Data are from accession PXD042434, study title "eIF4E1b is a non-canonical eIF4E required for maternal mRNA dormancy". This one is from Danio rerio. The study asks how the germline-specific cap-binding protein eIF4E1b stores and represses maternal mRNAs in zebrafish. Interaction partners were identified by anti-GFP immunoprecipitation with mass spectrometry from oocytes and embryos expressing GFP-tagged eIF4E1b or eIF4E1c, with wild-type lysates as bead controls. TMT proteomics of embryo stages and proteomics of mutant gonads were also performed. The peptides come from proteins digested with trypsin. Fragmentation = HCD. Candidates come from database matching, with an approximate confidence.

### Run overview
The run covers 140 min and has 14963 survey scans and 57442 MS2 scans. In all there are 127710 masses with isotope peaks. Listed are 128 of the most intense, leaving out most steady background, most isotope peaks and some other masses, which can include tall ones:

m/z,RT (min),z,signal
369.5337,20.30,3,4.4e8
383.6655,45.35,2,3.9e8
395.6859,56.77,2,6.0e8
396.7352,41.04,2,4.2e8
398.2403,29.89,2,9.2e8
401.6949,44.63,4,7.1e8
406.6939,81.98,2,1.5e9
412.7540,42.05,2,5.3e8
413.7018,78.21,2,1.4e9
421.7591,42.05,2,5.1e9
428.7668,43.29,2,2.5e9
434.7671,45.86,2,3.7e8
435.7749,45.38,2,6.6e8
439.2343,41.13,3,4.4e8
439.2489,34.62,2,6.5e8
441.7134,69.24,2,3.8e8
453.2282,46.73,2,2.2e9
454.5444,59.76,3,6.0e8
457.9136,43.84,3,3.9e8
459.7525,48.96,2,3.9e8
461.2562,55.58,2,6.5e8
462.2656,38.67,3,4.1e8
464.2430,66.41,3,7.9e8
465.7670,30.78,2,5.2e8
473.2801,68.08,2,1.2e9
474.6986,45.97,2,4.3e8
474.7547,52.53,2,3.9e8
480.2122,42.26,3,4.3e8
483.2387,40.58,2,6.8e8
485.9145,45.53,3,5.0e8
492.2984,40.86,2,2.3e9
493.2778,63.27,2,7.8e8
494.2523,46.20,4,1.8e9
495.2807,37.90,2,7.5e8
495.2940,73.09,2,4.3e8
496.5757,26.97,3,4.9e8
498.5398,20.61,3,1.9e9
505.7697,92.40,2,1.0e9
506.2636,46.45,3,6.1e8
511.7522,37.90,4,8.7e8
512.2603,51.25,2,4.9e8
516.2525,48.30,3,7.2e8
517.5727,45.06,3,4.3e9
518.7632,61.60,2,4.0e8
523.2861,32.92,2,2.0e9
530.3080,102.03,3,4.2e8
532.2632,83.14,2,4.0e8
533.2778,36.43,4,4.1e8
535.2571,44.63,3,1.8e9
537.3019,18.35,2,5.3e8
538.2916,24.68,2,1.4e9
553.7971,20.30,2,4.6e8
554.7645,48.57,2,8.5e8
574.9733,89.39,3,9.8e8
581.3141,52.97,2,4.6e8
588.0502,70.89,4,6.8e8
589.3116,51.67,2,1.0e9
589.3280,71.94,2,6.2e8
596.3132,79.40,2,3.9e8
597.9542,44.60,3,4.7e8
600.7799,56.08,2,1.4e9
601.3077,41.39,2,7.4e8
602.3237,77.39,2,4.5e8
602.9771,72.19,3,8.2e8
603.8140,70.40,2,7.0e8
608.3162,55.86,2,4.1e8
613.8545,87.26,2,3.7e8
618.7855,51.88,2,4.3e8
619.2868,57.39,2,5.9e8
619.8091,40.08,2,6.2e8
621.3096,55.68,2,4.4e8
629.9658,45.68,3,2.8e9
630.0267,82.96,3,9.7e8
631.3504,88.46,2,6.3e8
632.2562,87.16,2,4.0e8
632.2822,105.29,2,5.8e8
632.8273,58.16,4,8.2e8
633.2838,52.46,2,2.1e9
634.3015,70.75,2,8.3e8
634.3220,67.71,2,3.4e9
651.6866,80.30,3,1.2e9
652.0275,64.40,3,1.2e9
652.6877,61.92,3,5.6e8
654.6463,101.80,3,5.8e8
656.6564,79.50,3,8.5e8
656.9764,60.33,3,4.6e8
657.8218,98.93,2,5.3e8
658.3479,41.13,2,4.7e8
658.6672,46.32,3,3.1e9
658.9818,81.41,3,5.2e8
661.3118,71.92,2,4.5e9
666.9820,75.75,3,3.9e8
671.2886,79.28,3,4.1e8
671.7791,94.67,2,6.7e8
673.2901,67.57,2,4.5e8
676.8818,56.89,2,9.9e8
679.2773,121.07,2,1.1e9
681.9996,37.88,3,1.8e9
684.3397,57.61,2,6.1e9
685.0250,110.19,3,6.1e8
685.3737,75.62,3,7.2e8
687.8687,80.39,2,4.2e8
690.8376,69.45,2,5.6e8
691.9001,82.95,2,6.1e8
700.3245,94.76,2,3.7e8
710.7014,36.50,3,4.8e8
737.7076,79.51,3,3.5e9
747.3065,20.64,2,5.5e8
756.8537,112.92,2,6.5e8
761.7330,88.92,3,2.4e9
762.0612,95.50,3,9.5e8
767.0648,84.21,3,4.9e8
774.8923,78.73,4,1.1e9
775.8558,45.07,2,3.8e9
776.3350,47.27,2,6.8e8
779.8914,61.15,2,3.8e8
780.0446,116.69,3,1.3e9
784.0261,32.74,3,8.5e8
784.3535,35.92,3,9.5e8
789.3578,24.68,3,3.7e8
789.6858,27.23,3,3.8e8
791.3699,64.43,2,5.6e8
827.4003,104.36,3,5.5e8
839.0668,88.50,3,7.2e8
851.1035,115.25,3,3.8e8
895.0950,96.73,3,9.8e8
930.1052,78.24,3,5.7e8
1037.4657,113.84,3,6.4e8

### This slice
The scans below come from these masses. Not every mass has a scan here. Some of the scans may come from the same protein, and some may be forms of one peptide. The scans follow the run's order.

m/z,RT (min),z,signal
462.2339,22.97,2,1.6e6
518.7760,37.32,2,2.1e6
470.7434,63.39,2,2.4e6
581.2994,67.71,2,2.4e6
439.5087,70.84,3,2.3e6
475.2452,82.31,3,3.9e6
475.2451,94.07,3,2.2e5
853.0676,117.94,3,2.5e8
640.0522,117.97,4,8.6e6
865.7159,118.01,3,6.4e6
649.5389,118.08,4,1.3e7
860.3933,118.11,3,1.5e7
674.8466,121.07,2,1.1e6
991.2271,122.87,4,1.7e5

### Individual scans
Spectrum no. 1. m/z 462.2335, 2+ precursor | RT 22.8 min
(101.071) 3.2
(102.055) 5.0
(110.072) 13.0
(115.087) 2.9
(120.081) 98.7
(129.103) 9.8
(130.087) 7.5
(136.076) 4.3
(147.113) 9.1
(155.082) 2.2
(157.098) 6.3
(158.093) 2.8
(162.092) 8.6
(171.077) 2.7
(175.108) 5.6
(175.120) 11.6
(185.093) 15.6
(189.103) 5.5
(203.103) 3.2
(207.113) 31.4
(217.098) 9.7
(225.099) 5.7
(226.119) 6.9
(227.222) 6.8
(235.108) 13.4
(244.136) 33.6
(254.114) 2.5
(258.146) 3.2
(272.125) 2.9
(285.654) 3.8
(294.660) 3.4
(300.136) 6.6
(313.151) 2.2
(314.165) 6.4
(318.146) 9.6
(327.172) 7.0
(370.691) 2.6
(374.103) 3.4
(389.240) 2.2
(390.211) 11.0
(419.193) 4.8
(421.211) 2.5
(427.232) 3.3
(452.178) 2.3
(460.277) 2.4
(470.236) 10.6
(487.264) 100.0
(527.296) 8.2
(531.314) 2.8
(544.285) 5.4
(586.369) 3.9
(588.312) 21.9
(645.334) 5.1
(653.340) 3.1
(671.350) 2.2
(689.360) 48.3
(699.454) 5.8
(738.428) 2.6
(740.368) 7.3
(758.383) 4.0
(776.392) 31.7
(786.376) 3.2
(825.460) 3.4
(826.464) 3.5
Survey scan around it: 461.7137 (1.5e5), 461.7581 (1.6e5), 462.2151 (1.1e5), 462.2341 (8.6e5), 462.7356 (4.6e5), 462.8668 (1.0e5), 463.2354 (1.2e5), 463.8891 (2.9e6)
Hits:
1. FSTTPGGTR [99%]
Protein: Eukaryotic translation initiation factor 4E-binding protein 1 (eif4ebp1, Q6PFS8)
Fragment ions: y1 (175.120); y4 (390.211); y5 (487.264); y5^2 (244.136); y6 (588.312); y6^2 (294.660); y7 (689.360); y8 (776.392); b2 (235.108); y1-NH3 (158.093); y5-NH3 (470.236); y6-H2O^2 (285.654); y7-H2O (671.350); y8-H2O (758.383); b2-H2O (217.098); b3-H2O (318.146); b4-H2O (419.193); a2 (207.113); internal-PG (155.082); internal-TT-CO (175.108); internal-TT-H2O (185.093); internal-TT (203.103); internal-TPGG (313.151); Imm-F (120.081)

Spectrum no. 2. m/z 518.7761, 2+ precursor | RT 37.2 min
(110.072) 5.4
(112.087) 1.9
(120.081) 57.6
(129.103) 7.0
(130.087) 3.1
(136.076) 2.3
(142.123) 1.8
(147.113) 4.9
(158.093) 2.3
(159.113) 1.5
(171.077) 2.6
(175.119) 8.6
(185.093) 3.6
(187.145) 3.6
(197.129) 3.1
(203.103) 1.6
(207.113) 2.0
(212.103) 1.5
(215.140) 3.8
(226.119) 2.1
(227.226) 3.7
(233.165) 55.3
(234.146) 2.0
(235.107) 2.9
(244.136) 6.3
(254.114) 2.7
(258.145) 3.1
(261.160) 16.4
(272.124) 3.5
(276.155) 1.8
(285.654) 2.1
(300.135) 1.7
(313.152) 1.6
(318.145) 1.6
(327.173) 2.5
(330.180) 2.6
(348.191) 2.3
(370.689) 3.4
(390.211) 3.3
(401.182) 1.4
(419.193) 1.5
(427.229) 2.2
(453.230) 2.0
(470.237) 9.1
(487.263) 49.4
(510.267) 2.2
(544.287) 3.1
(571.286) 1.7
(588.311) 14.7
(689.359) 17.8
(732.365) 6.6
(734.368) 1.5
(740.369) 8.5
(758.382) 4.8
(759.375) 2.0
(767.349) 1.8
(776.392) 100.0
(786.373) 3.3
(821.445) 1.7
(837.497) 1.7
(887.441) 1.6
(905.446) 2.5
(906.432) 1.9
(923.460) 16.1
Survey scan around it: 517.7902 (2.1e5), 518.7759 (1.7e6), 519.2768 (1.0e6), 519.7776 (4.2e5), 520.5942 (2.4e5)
Compared with scan 1, this peptide measures about 113.09 Da heavier. Recurring here: scan 1's y1, y4, y5, y5^2, y6, y7 and y8. Moved by the same mass: scan 1's b2 to 348.191 (b3 here).
Hits:
1. LFSTTPGGTR [99%]
Protein: Eukaryotic translation initiation factor 4E-binding protein 1 (eif4ebp1, Q6PFS8)
Fragment ions: y1 (175.119); y4 (390.211); y5 (487.263); y5^2 (244.136); y6 (588.311); y7 (689.359); y8 (776.392); y9 (923.460); b2 (261.160); b3 (348.191); y1-NH3 (158.093); y5-NH3 (470.237); y6-NH3 (571.286); y6-H2O^2 (285.654); y8-H2O (758.382); y9-H2O (905.446); y9-NH3 (906.432); y9-H2O^2 (453.230); b3-H2O (330.180); a2 (233.165); parent-NH3^2 (510.267); internal-TT-H2O (185.093); internal-TT (203.103); internal-FS-CO (207.113); internal-PGG (212.103); internal-FS (235.107); internal-TPGG (313.152); Imm-R-NH3 (112.087); Imm-F (120.081)

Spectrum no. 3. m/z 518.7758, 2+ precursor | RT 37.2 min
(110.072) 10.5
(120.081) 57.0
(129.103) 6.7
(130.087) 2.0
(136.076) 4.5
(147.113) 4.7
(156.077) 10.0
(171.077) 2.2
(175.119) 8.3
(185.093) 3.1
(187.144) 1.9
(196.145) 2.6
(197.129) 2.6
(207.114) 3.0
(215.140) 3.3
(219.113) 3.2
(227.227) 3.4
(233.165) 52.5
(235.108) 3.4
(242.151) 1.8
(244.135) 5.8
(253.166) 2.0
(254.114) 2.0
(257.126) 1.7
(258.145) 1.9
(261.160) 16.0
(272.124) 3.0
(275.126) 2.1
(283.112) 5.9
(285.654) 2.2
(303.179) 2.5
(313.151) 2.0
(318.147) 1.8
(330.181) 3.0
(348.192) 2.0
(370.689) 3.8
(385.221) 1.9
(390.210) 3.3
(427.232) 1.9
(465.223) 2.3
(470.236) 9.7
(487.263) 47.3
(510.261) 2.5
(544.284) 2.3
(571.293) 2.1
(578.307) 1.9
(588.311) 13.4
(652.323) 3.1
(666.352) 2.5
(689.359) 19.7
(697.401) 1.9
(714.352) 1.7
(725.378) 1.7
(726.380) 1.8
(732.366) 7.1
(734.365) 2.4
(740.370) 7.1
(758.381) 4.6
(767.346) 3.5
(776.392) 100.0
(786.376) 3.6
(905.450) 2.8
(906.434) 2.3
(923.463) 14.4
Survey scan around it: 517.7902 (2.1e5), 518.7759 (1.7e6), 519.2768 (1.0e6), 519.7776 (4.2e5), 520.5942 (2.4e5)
The same precursor as scan 2 and at about the same time. The peaks in common include scan 2's y1, y4, y5, y5^2, y6, y7, y8 and y9.
Hits:
1. LFSTTPGGTR [99%]
Protein: Eukaryotic translation initiation factor 4E-binding protein 1 (eif4ebp1, Q6PFS8)
Fragment ions: y1 (175.119); y4 (390.210); y5 (487.263); y5^2 (244.135); y6 (588.311); y7 (689.359); y8 (776.392); y9 (923.463); b2 (261.160); b3 (348.192); y5-NH3 (470.236); y6-H2O^2 (285.654); y8-H2O (758.381); y9-H2O (905.450); y9-NH3 (906.434); b3-H2O (330.181); a2 (233.165); parent-NH3^2 (510.261); internal-FS-CO (207.114); internal-FS (235.108); internal-TPGG (313.151); Imm-F (120.081)

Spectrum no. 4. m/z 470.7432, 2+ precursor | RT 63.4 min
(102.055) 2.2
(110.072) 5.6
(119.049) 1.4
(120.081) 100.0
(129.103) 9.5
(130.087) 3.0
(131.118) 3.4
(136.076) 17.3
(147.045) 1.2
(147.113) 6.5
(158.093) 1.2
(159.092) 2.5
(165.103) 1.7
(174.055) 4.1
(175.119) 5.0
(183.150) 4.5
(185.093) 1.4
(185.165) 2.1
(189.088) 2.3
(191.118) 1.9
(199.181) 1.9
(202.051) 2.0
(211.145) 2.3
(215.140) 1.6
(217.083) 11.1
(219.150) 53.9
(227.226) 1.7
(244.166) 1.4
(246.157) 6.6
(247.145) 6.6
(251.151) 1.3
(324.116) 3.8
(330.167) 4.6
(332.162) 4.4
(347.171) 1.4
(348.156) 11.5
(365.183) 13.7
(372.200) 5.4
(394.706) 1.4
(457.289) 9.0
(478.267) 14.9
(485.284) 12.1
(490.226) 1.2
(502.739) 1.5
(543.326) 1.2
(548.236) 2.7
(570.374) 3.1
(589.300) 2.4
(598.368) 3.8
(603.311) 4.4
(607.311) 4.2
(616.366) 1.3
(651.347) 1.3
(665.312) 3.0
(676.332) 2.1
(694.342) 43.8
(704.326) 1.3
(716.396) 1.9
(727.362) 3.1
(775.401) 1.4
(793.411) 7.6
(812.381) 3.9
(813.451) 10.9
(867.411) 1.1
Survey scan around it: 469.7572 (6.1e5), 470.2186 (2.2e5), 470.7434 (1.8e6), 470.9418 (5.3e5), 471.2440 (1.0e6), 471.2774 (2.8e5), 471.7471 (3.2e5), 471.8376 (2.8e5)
Hits: none found
Seems to contain ions of: RTNIIPIIEDAR, charge 3, m/z 470.94; its peaks: y1 (175.119); y2 (246.157); b3 (372.200); b4 (485.284); y4 (490.226); b5 (598.368); y5 (603.311); y6 (716.396); y7 (813.451)

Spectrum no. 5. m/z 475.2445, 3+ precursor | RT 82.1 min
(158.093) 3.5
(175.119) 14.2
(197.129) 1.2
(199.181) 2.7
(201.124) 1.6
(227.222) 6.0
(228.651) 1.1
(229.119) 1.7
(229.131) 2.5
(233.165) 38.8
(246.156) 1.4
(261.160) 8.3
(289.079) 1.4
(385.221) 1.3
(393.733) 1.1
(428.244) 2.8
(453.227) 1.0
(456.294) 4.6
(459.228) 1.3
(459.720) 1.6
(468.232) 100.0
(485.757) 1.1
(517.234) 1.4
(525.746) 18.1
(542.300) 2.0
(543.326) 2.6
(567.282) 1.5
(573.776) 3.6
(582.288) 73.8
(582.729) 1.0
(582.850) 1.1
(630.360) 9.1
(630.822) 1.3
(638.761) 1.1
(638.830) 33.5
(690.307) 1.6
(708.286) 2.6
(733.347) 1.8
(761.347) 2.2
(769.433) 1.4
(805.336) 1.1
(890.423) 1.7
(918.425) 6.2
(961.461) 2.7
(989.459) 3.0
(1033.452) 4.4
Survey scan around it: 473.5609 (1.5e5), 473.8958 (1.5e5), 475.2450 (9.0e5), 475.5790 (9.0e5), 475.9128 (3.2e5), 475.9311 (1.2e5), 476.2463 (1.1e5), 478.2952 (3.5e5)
Hits:
1. FLLDC[+45.9877]RSSPLAR [90%]
Protein: Eukaryotic translation initiation factor 4E-binding protein 1 (eif4ebp1, Q6PFS8)
Fragment ions: y1 (175.119); y2 (246.156); y4 (456.294); y4^2 (228.651); y5 (543.326); y6 (630.360); y7^2 (393.733); y8^2 (468.232); y9^2 (525.746); y10^2 (582.288); y11^2 (638.830); b2 (261.160); y1-NH3 (158.093); y2-NH3 (229.131); y7-NH3 (769.433); y7-NH3^2 (385.221); y8-NH3 (918.425); y8-H2O^2 (459.228); y8-NH3^2 (459.720); y9-NH3 (1033.452); y9-NH3^2 (517.234); y10-NH3^2 (573.776); a2 (233.165); internal-LD-CO (201.124); internal-LD (229.119)

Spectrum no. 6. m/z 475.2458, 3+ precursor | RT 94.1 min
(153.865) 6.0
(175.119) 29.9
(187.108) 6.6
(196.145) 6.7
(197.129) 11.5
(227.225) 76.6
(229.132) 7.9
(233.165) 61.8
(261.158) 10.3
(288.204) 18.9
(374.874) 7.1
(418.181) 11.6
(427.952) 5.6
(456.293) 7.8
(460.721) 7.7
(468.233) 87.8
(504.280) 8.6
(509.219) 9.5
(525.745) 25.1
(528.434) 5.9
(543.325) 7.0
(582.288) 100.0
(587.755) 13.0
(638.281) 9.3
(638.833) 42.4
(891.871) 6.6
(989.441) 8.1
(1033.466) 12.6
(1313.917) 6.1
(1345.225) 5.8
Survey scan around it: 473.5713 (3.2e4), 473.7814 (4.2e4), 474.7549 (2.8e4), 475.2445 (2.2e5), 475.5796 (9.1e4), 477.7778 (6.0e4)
Same precursor as scan 5, but 12 min later. The peaks in common include scan 5's b2, y1, y4, y5, y8^2, y9^2, y10^2 and y11^2.
Hits:
1. FLLDC[+45.9877]RSSPLAR [90%]
Protein: Eukaryotic translation initiation factor 4E-binding protein 1 (eif4ebp1, Q6PFS8)
Fragment ions: y1 (175.119); y4 (456.293); y5 (543.325); y8^2 (468.233); y9^2 (525.745); y10^2 (582.288); y11^2 (638.833); b2 (261.158); y2-NH3 (229.132); y9-NH3 (1033.466); a2 (233.165)

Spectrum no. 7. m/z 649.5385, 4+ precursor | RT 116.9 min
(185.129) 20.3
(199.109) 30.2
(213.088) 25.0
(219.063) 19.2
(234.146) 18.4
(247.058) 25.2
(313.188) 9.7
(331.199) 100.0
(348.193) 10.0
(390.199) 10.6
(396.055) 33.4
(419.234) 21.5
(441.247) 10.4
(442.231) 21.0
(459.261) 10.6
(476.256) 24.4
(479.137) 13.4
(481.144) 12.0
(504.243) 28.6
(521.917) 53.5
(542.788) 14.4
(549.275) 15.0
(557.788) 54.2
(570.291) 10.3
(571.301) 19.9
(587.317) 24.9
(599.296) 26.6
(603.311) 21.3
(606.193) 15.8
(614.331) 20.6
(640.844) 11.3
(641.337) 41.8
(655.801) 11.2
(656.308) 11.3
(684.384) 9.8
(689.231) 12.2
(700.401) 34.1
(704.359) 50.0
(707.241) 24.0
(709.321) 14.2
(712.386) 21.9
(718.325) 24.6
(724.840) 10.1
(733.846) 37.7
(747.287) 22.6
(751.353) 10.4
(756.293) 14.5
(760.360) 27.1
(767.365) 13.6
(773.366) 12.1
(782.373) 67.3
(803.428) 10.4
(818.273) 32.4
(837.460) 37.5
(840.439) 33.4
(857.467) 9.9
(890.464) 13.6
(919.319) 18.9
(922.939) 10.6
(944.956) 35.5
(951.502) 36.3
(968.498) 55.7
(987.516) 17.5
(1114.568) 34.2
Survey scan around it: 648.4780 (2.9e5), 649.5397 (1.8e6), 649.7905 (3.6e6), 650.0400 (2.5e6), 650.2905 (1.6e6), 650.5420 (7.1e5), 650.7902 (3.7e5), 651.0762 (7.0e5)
Hits: unknown

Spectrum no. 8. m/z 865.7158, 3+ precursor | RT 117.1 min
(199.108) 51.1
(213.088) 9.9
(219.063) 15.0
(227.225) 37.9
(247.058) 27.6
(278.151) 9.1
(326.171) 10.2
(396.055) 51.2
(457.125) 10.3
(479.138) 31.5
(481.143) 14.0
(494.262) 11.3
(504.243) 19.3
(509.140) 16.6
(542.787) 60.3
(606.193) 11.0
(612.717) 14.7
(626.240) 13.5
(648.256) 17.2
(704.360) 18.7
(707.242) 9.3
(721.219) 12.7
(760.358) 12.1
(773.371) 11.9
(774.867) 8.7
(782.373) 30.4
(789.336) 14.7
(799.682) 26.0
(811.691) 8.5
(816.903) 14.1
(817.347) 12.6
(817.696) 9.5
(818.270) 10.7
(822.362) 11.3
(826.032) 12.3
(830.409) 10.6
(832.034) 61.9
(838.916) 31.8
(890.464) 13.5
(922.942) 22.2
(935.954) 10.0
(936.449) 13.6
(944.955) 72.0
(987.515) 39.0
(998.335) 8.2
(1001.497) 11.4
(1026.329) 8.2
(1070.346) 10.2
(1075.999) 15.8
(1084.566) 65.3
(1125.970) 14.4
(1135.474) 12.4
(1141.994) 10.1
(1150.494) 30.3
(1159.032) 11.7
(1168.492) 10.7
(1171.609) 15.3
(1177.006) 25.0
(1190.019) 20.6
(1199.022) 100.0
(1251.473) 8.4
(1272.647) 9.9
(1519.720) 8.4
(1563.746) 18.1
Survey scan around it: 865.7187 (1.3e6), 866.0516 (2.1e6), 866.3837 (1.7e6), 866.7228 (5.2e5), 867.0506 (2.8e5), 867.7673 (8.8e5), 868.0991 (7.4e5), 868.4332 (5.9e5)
Hits: unidentified

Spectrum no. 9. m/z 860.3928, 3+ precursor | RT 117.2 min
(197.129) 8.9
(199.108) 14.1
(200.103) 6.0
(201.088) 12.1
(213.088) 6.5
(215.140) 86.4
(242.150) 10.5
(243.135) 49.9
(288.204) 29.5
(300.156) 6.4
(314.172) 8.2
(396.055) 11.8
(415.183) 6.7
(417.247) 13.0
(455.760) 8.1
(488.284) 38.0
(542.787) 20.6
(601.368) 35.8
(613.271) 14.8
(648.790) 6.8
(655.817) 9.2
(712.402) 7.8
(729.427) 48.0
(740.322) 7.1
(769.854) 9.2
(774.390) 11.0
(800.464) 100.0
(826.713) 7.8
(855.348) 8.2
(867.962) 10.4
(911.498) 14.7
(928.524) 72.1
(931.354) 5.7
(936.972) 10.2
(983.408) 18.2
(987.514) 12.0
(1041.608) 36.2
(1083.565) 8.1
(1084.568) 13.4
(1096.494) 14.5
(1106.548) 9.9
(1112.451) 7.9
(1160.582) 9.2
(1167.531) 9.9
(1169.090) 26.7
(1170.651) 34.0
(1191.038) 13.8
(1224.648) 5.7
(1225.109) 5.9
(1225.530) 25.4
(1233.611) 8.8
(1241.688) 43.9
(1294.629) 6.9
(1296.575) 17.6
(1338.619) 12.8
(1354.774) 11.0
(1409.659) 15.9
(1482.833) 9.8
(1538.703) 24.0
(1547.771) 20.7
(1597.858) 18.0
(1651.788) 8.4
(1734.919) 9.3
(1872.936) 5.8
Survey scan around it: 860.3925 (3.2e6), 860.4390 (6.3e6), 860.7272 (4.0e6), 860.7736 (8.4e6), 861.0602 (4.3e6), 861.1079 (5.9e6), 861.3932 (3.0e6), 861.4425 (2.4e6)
Hits: no confident match

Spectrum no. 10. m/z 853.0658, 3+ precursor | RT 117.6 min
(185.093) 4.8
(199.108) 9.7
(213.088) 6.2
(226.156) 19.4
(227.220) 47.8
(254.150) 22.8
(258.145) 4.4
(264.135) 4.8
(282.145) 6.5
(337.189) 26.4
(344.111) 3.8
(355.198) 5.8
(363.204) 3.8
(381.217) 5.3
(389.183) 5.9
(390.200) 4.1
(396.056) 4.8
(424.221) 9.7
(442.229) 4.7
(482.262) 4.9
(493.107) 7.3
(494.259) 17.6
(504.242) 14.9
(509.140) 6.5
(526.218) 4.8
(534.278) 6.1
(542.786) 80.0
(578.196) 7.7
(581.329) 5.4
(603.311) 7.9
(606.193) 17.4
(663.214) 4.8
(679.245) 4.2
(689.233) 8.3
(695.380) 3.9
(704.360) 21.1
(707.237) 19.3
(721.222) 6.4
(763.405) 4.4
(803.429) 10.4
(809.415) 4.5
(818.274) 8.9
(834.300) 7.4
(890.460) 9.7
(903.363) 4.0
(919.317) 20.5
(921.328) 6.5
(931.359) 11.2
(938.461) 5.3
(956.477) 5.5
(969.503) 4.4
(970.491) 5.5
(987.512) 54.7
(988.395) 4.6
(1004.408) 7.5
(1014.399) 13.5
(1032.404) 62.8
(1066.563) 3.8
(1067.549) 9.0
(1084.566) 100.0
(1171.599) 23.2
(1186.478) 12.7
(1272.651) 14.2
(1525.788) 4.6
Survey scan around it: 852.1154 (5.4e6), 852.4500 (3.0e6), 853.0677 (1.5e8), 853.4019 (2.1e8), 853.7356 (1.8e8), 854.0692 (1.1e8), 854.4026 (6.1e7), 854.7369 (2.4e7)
Hits:
1. TPPC[+45.9877]C[+45.9877]LPDIPGVTSPPSVTVNNEK [90%]
Protein: Eukaryotic translation initiation factor 4E-binding protein 1 (eif4ebp1, Q6PFS8)
Fragment ions: y3 (390.200); y4 (504.242); y5 (603.311); y6 (704.360); y7 (803.429); y8 (890.460); y9 (987.512); y9^2 (494.259); y10 (1084.566); y10^2 (542.786); y11 (1171.599); y12 (1272.651); y15 (1525.788); y15^2 (763.405); b2 (199.108); b6 (707.237); b8 (919.317); b9 (1032.404); b11 (1186.478); y2-H2O (258.145); y9-H2O (969.503); y9-NH3 (970.491); y10-H2O (1066.563); y10-NH3 (1067.549); y10-NH3^2 (534.278); b6-H2O (689.233); b9-H2O (1014.399); a6 (679.245); a9 (1004.408); internal-SP (185.093); internal-PD (213.088); internal-PGV (254.150); internal-SPP-H2O (264.135); internal-SPP (282.145); internal-PPC[+45.9877] (344.111); internal-PGVT (355.198); internal-PPSV (381.217); internal-PC[+45.9877]C[+45.9877] (396.056); internal-PGVTS (442.229); internal-PPSVT (482.262); internal-PPC[+45.9877]C[+45.9877] (493.107); internal-PC[+45.9877]C[+45.9877]L (509.140); internal-PPSVTV (581.329); internal-PPC[+45.9877]C[+45.9877]L (606.193); internal-PC[+45.9877]C[+45.9877]LPD (721.222)

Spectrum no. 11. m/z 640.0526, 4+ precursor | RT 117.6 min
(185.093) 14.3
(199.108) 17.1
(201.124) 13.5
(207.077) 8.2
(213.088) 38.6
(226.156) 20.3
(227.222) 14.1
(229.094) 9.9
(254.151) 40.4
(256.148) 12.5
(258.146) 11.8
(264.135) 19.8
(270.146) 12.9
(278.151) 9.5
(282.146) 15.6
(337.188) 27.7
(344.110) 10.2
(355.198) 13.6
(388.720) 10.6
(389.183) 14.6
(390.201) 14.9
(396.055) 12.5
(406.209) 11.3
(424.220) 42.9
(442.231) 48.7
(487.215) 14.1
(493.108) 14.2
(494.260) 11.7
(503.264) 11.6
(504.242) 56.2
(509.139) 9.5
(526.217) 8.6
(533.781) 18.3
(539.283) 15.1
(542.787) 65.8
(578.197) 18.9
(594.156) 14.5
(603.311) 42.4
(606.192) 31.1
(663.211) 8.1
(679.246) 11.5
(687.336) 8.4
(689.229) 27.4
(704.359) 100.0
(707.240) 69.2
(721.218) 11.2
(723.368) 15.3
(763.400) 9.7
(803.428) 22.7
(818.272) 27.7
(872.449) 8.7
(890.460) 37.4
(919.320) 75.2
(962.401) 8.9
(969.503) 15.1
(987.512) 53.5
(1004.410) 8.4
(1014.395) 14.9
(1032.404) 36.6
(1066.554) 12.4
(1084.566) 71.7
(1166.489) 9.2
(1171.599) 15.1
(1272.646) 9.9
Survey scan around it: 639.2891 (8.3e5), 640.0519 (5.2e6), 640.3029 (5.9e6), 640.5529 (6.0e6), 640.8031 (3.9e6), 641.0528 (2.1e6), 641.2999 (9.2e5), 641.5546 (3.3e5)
Same neutral mass as scan 10, at another charge and at about the same time. The peaks in common include that scan's y8, y9, y9^2, y10, y10^2, y11, y12 and y15^2.
Hits:
1. TPPC[+45.9877]C[+45.9877]LPDIPGVTSPPSVTVNNEK [90%]
Protein: Eukaryotic translation initiation factor 4E-binding protein 1 (eif4ebp1, Q6PFS8)
Fragment ions: y3 (390.201); y4 (504.242); y5 (603.311); y6 (704.359); y7 (803.428); y8 (890.460); y9 (987.512); y9^2 (494.260); y10 (1084.566); y10^2 (542.787); y11 (1171.599); y12 (1272.646); y15^2 (763.400); b2 (199.108); b5 (594.156); b6 (707.240); b8 (919.320); b9 (1032.404); y2-H2O (258.146); y4-NH3 (487.215); y6-NH3 (687.336); y8-H2O (872.449); y9-H2O (969.503); y10-H2O (1066.554); y10-H2O^2 (533.781); b3-H2O (278.151); b6-H2O (689.229); b9-H2O (1014.395); a6 (679.246); a9 (1004.410); internal-SP (185.093); internal-VT (201.124); internal-PD (213.088); internal-NN (229.094); internal-PGV (254.151); internal-SPP-H2O (264.135); internal-SPP (282.146); internal-PPC[+45.9877] (344.110); internal-PGVT (355.198); internal-PC[+45.9877]C[+45.9877] (396.055); internal-PGVTS (442.231); internal-PPC[+45.9877]C[+45.9877] (493.108); internal-PC[+45.9877]C[+45.9877]L (509.139); internal-PGVTSP (539.283); internal-PPC[+45.9877]C[+45.9877]L (606.192); internal-PC[+45.9877]C[+45.9877]LPD (721.218)

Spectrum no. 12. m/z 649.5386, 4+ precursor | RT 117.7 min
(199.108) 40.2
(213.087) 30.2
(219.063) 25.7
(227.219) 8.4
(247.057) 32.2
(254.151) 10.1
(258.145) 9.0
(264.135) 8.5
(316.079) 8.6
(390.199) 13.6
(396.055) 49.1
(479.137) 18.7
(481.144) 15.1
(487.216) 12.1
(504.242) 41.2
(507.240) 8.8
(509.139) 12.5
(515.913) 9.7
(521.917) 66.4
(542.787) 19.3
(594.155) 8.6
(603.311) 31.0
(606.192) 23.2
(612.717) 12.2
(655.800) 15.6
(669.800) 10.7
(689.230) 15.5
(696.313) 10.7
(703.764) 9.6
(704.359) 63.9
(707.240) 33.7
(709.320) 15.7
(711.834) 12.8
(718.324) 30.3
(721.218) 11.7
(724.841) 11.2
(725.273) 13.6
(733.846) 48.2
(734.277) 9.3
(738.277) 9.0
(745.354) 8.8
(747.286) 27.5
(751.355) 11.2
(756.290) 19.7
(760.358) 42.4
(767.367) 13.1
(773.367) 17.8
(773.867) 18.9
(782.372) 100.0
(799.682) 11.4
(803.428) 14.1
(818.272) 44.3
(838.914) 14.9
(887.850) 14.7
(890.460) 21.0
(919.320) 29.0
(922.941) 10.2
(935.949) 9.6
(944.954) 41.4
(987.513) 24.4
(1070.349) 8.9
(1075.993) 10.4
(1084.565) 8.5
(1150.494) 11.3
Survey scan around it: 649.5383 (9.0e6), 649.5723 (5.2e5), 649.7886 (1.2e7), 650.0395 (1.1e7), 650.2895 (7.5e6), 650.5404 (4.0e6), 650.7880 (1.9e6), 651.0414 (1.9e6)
Hits: unknown

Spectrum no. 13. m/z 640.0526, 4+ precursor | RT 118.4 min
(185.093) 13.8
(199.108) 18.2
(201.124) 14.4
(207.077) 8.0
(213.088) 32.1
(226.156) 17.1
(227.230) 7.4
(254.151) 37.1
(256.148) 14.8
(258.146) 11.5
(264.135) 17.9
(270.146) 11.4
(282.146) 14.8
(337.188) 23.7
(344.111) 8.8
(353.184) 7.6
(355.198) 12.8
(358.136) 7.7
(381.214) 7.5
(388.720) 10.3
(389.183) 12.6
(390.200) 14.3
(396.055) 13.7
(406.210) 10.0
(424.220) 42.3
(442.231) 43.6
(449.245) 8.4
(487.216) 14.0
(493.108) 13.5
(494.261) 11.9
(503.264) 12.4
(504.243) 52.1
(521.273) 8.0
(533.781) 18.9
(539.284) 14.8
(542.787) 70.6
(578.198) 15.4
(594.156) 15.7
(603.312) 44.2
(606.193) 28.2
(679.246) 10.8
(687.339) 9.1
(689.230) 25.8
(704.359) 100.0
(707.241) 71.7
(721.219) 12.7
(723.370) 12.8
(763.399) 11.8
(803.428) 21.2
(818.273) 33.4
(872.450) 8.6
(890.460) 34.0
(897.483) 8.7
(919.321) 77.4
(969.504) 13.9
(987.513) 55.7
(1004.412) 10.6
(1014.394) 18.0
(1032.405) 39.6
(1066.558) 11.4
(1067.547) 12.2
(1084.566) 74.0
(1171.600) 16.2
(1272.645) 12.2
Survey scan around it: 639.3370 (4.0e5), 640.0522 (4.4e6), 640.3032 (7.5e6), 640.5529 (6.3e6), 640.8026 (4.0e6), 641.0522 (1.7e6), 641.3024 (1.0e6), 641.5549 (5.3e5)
The same precursor as scan 11. Shared peaks include scan 11's y8, y9, y9^2, y10, y10^2, y11, y12 and y15^2.
Hits:
1. TPPC[+45.9877]C[+45.9877]LPDIPGVTSPPSVTVNNEK [90%]
Protein: Eukaryotic translation initiation factor 4E-binding protein 1 (eif4ebp1, Q6PFS8)
Fragment ions: y3 (390.200); y4 (504.243); y5 (603.312); y6 (704.359); y7 (803.428); y8 (890.460); y9 (987.513); y9^2 (494.261); y10 (1084.566); y10^2 (542.787); y11 (1171.600); y12 (1272.645); y15^2 (763.399); b2 (199.108); b5 (594.156); b6 (707.241); b8 (919.321); b9 (1032.405); y2-H2O (258.146); y4-NH3 (487.216); y6-NH3 (687.339); y8-H2O (872.450); y9-H2O (969.504); y10-H2O (1066.558); y10-NH3 (1067.547); y10-H2O^2 (533.781); b6-H2O (689.230); b9-H2O (1014.394); a6 (679.246); a9 (1004.412); internal-SP (185.093); internal-VT (201.124); internal-PD (213.088); internal-PGV (254.151); internal-SPP-H2O (264.135); internal-SPP (282.146); internal-PPC[+45.9877] (344.111); internal-PGVT (355.198); internal-NNE (358.136); internal-PPSV (381.214); internal-PC[+45.9877]C[+45.9877] (396.055); internal-PGVTS (442.231); internal-PPC[+45.9877]C[+45.9877] (493.108); internal-PGVTSP (539.284); internal-PPC[+45.9877]C[+45.9877]L (606.193); internal-PC[+45.9877]C[+45.9877]LPD (721.219)

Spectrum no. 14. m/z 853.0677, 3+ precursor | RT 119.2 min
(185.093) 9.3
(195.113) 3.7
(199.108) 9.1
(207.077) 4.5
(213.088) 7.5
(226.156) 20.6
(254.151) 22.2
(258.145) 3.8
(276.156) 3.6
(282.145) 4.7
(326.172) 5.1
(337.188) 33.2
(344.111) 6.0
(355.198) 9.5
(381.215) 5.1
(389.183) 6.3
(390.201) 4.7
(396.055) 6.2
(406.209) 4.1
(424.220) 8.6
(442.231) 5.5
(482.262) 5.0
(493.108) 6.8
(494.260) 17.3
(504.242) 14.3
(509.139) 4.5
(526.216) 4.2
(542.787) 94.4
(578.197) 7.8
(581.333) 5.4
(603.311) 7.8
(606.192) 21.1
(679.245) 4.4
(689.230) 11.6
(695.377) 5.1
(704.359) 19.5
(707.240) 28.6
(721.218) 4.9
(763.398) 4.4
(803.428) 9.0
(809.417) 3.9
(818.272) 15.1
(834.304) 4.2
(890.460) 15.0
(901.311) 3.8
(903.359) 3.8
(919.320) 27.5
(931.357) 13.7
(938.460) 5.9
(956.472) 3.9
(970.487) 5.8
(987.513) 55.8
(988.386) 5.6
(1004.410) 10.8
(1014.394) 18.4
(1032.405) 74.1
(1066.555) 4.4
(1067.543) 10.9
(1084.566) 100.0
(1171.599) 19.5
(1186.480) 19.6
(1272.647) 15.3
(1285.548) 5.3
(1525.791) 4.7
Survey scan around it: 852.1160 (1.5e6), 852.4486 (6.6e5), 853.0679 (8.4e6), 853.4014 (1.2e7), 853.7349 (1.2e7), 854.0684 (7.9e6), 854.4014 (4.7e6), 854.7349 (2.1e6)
Same neutral mass as scan 11, at another charge, but 2 min later. Shared peaks include that scan's y8, y9, y9^2, y10, y10^2, y11, y12 and y15^2.
Hits:
1. TPPC[+45.9877]C[+45.9877]LPDIPGVTSPPSVTVNNEK [90%]
Protein: Eukaryotic translation initiation factor 4E-binding protein 1 (eif4ebp1, Q6PFS8)
Fragment ions: y2 (276.156); y3 (390.201); y4 (504.242); y5 (603.311); y6 (704.359); y7 (803.428); y8 (890.460); y9 (987.513); y9^2 (494.260); y10 (1084.566); y10^2 (542.787); y11 (1171.599); y12 (1272.647); y15 (1525.791); y15^2 (763.398); b2 (199.108); b6 (707.240); b8 (919.320); b9 (1032.405); b11 (1186.480); b12 (1285.548); y2-H2O (258.145); y9-NH3 (970.487); y10-H2O (1066.555); y10-NH3 (1067.543); b6-H2O (689.230); b8-H2O (901.311); b9-H2O (1014.394); a6 (679.245); a9 (1004.410); internal-SP (185.093); internal-PP (195.113); internal-PD (213.088); internal-PGV (254.151); internal-SPP (282.145); internal-LPD (326.172); internal-PPC[+45.9877] (344.111); internal-PGVT (355.198); internal-PPSV (381.215); internal-PC[+45.9877]C[+45.9877] (396.055); internal-PGVTS (442.231); internal-PPSVT (482.262); internal-PPC[+45.9877]C[+45.9877] (493.108); internal-PC[+45.9877]C[+45.9877]L (509.139); internal-PPSVTV (581.333); internal-PPC[+45.9877]C[+45.9877]L (606.192); internal-PC[+45.9877]C[+45.9877]LPD (721.218)

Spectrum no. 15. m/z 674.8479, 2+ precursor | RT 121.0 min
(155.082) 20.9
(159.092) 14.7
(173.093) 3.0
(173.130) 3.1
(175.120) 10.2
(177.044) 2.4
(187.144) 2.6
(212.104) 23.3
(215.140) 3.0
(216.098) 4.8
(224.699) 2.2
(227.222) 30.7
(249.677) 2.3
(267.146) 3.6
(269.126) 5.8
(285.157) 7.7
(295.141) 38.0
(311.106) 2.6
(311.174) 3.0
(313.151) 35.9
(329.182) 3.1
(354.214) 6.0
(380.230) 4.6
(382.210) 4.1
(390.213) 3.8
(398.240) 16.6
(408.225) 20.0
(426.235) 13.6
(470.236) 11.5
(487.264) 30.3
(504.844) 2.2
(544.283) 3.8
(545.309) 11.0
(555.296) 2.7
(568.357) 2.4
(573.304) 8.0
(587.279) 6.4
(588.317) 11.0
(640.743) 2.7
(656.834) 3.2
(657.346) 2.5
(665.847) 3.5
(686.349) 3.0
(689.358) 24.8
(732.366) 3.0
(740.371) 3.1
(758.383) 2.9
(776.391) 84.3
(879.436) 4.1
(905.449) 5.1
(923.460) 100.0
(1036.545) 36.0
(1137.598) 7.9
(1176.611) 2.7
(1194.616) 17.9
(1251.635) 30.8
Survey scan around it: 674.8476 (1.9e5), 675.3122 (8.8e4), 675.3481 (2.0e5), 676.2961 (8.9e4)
Compared with scan 2, this peptide measures about 312.14 Da heavier. The peaks in common include scan 2's y1, y4, y5, y6, y7, y8 and y9. Moved by the same mass: that scan's b2 to 573.304 (b6 here).
Hits:
1. PGGTLFSTTPGGTR [99%]
Protein: Eukaryotic translation initiation factor 4E-binding protein 1 (eif4ebp1, Q6PFS8)
Fragment ions: y1 (175.120); y4 (390.213); y5 (487.264); y6 (588.317); y7 (689.358); y8 (776.391); y9 (923.460); y10 (1036.545); y11 (1137.598); y12 (1194.616); y13 (1251.635); b2 (155.082); b3 (212.104); b4 (313.151); b5 (426.235); b6 (573.304); y5-NH3 (470.236); y8-H2O (758.383); y9-H2O (905.449); y12-H2O (1176.611); b4-H2O (295.141); b5-H2O (408.225); b6-H2O (555.296); a4 (285.157); a5 (398.240); a6 (545.309); parent-H2O^2 (665.847); internal-TL-CO (187.144); internal-TL (215.140); internal-GGT (216.098); internal-GGTL (329.182)

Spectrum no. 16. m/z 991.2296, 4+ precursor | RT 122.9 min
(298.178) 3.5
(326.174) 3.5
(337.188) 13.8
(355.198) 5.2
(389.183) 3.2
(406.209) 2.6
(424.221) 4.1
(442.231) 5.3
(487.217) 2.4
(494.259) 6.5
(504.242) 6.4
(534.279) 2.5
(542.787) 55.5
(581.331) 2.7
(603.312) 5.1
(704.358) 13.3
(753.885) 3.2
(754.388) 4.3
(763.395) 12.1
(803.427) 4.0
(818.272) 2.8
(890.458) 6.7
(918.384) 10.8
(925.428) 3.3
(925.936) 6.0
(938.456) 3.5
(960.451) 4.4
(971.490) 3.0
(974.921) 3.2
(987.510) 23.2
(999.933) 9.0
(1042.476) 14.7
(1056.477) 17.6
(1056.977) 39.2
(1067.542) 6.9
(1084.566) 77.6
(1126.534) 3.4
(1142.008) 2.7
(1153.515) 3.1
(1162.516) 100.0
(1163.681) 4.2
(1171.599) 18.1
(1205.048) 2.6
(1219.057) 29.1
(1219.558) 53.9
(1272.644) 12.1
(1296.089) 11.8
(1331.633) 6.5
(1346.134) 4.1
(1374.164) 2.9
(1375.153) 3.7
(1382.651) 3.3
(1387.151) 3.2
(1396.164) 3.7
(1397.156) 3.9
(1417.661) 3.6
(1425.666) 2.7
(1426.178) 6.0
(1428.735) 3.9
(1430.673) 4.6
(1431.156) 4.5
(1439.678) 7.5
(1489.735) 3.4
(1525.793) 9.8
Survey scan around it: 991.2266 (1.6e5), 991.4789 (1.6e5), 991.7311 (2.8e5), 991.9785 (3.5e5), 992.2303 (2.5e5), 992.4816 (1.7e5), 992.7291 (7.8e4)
Compared with scan 11, this peptide measures about 1404.71 Da heavier. Shared peaks include that scan's y8, y9, y9^2, y10, y10^2, y11, y12 and y15^2.
Hits:
1. FLLDC[+45.9877]RSSPLARTPPC[+45.9877]C[+45.9877]LPDIPGVTSPPSVTVNNEK [90%]
Protein: Eukaryotic translation initiation factor 4E-binding protein 1 (eif4ebp1, Q6PFS8)
Fragment ions: y4 (504.242); y5 (603.312); y6 (704.358); y7 (803.427); y8 (890.458); y9 (987.510); y9^2 (494.259); y10 (1084.566); y10^2 (542.787); y11 (1171.599); y12 (1272.644); y14 (1428.735); y15 (1525.793); y15^2 (763.395); b13^2 (753.885); b16^2 (925.428); b17^2 (999.933); b18^2 (1056.477); b20^2 (1162.516); b21^2 (1219.057); b23^2 (1296.089); b25^2 (1396.164); b26^2 (1439.678); y4-NH3 (487.217); y10-NH3 (1067.542); y10-NH3^2 (534.279); y15-H2O^2 (754.388); y23-H2O^2 (1219.558); b13-NH3 (1489.735); b20-H2O^2 (1153.515); b25-H2O^2 (1387.151); b26-H2O^2 (1430.673); b26-NH3^2 (1431.156); internal-SPL (298.178); internal-LPD (326.174); internal-PGVT (355.198); internal-PGVTS (442.231); internal-PPSVTV (581.331); b16^2 iso1 (925.936); b18^2 iso1 (1056.977)

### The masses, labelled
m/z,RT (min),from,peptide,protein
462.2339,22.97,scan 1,FSTTPGGTR,eif4ebp1
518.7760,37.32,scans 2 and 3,LFSTTPGGTR,eif4ebp1
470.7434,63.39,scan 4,not assigned,-
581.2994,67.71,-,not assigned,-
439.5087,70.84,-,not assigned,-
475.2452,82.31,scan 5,FLLDC[+45.9877]RSSPLAR,eif4ebp1
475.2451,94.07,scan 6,FLLDC[+45.9877]RSSPLAR,eif4ebp1
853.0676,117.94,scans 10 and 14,TPPC[+45.9877]C[+45.9877]LPDIPGVTSPPSVTVNNEK,eif4ebp1
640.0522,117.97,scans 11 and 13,TPPC[+45.9877]C[+45.9877]LPDIPGVTSPPSVTVNNEK,eif4ebp1
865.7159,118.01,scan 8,not assigned,-
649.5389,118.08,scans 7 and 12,not assigned,-
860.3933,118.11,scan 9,not assigned,-
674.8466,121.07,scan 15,PGGTLFSTTPGGTR,eif4ebp1
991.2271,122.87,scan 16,FLLDC[+45.9877]RSSPLARTPPC[+45.9877]C[+45.9877]LPDIPGVTSPPSVTVNNEK,eif4ebp1

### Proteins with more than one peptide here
- Scans 1, 2, 3, 5, 6, 10, 11, 13, 14, 15 and 16: 6 peptides of Eukaryotic translation initiation factor 4E-binding protein 1 (eif4ebp1, Q6PFS8). These scans cover residues 35-48 and 55-90 of its 120 residues.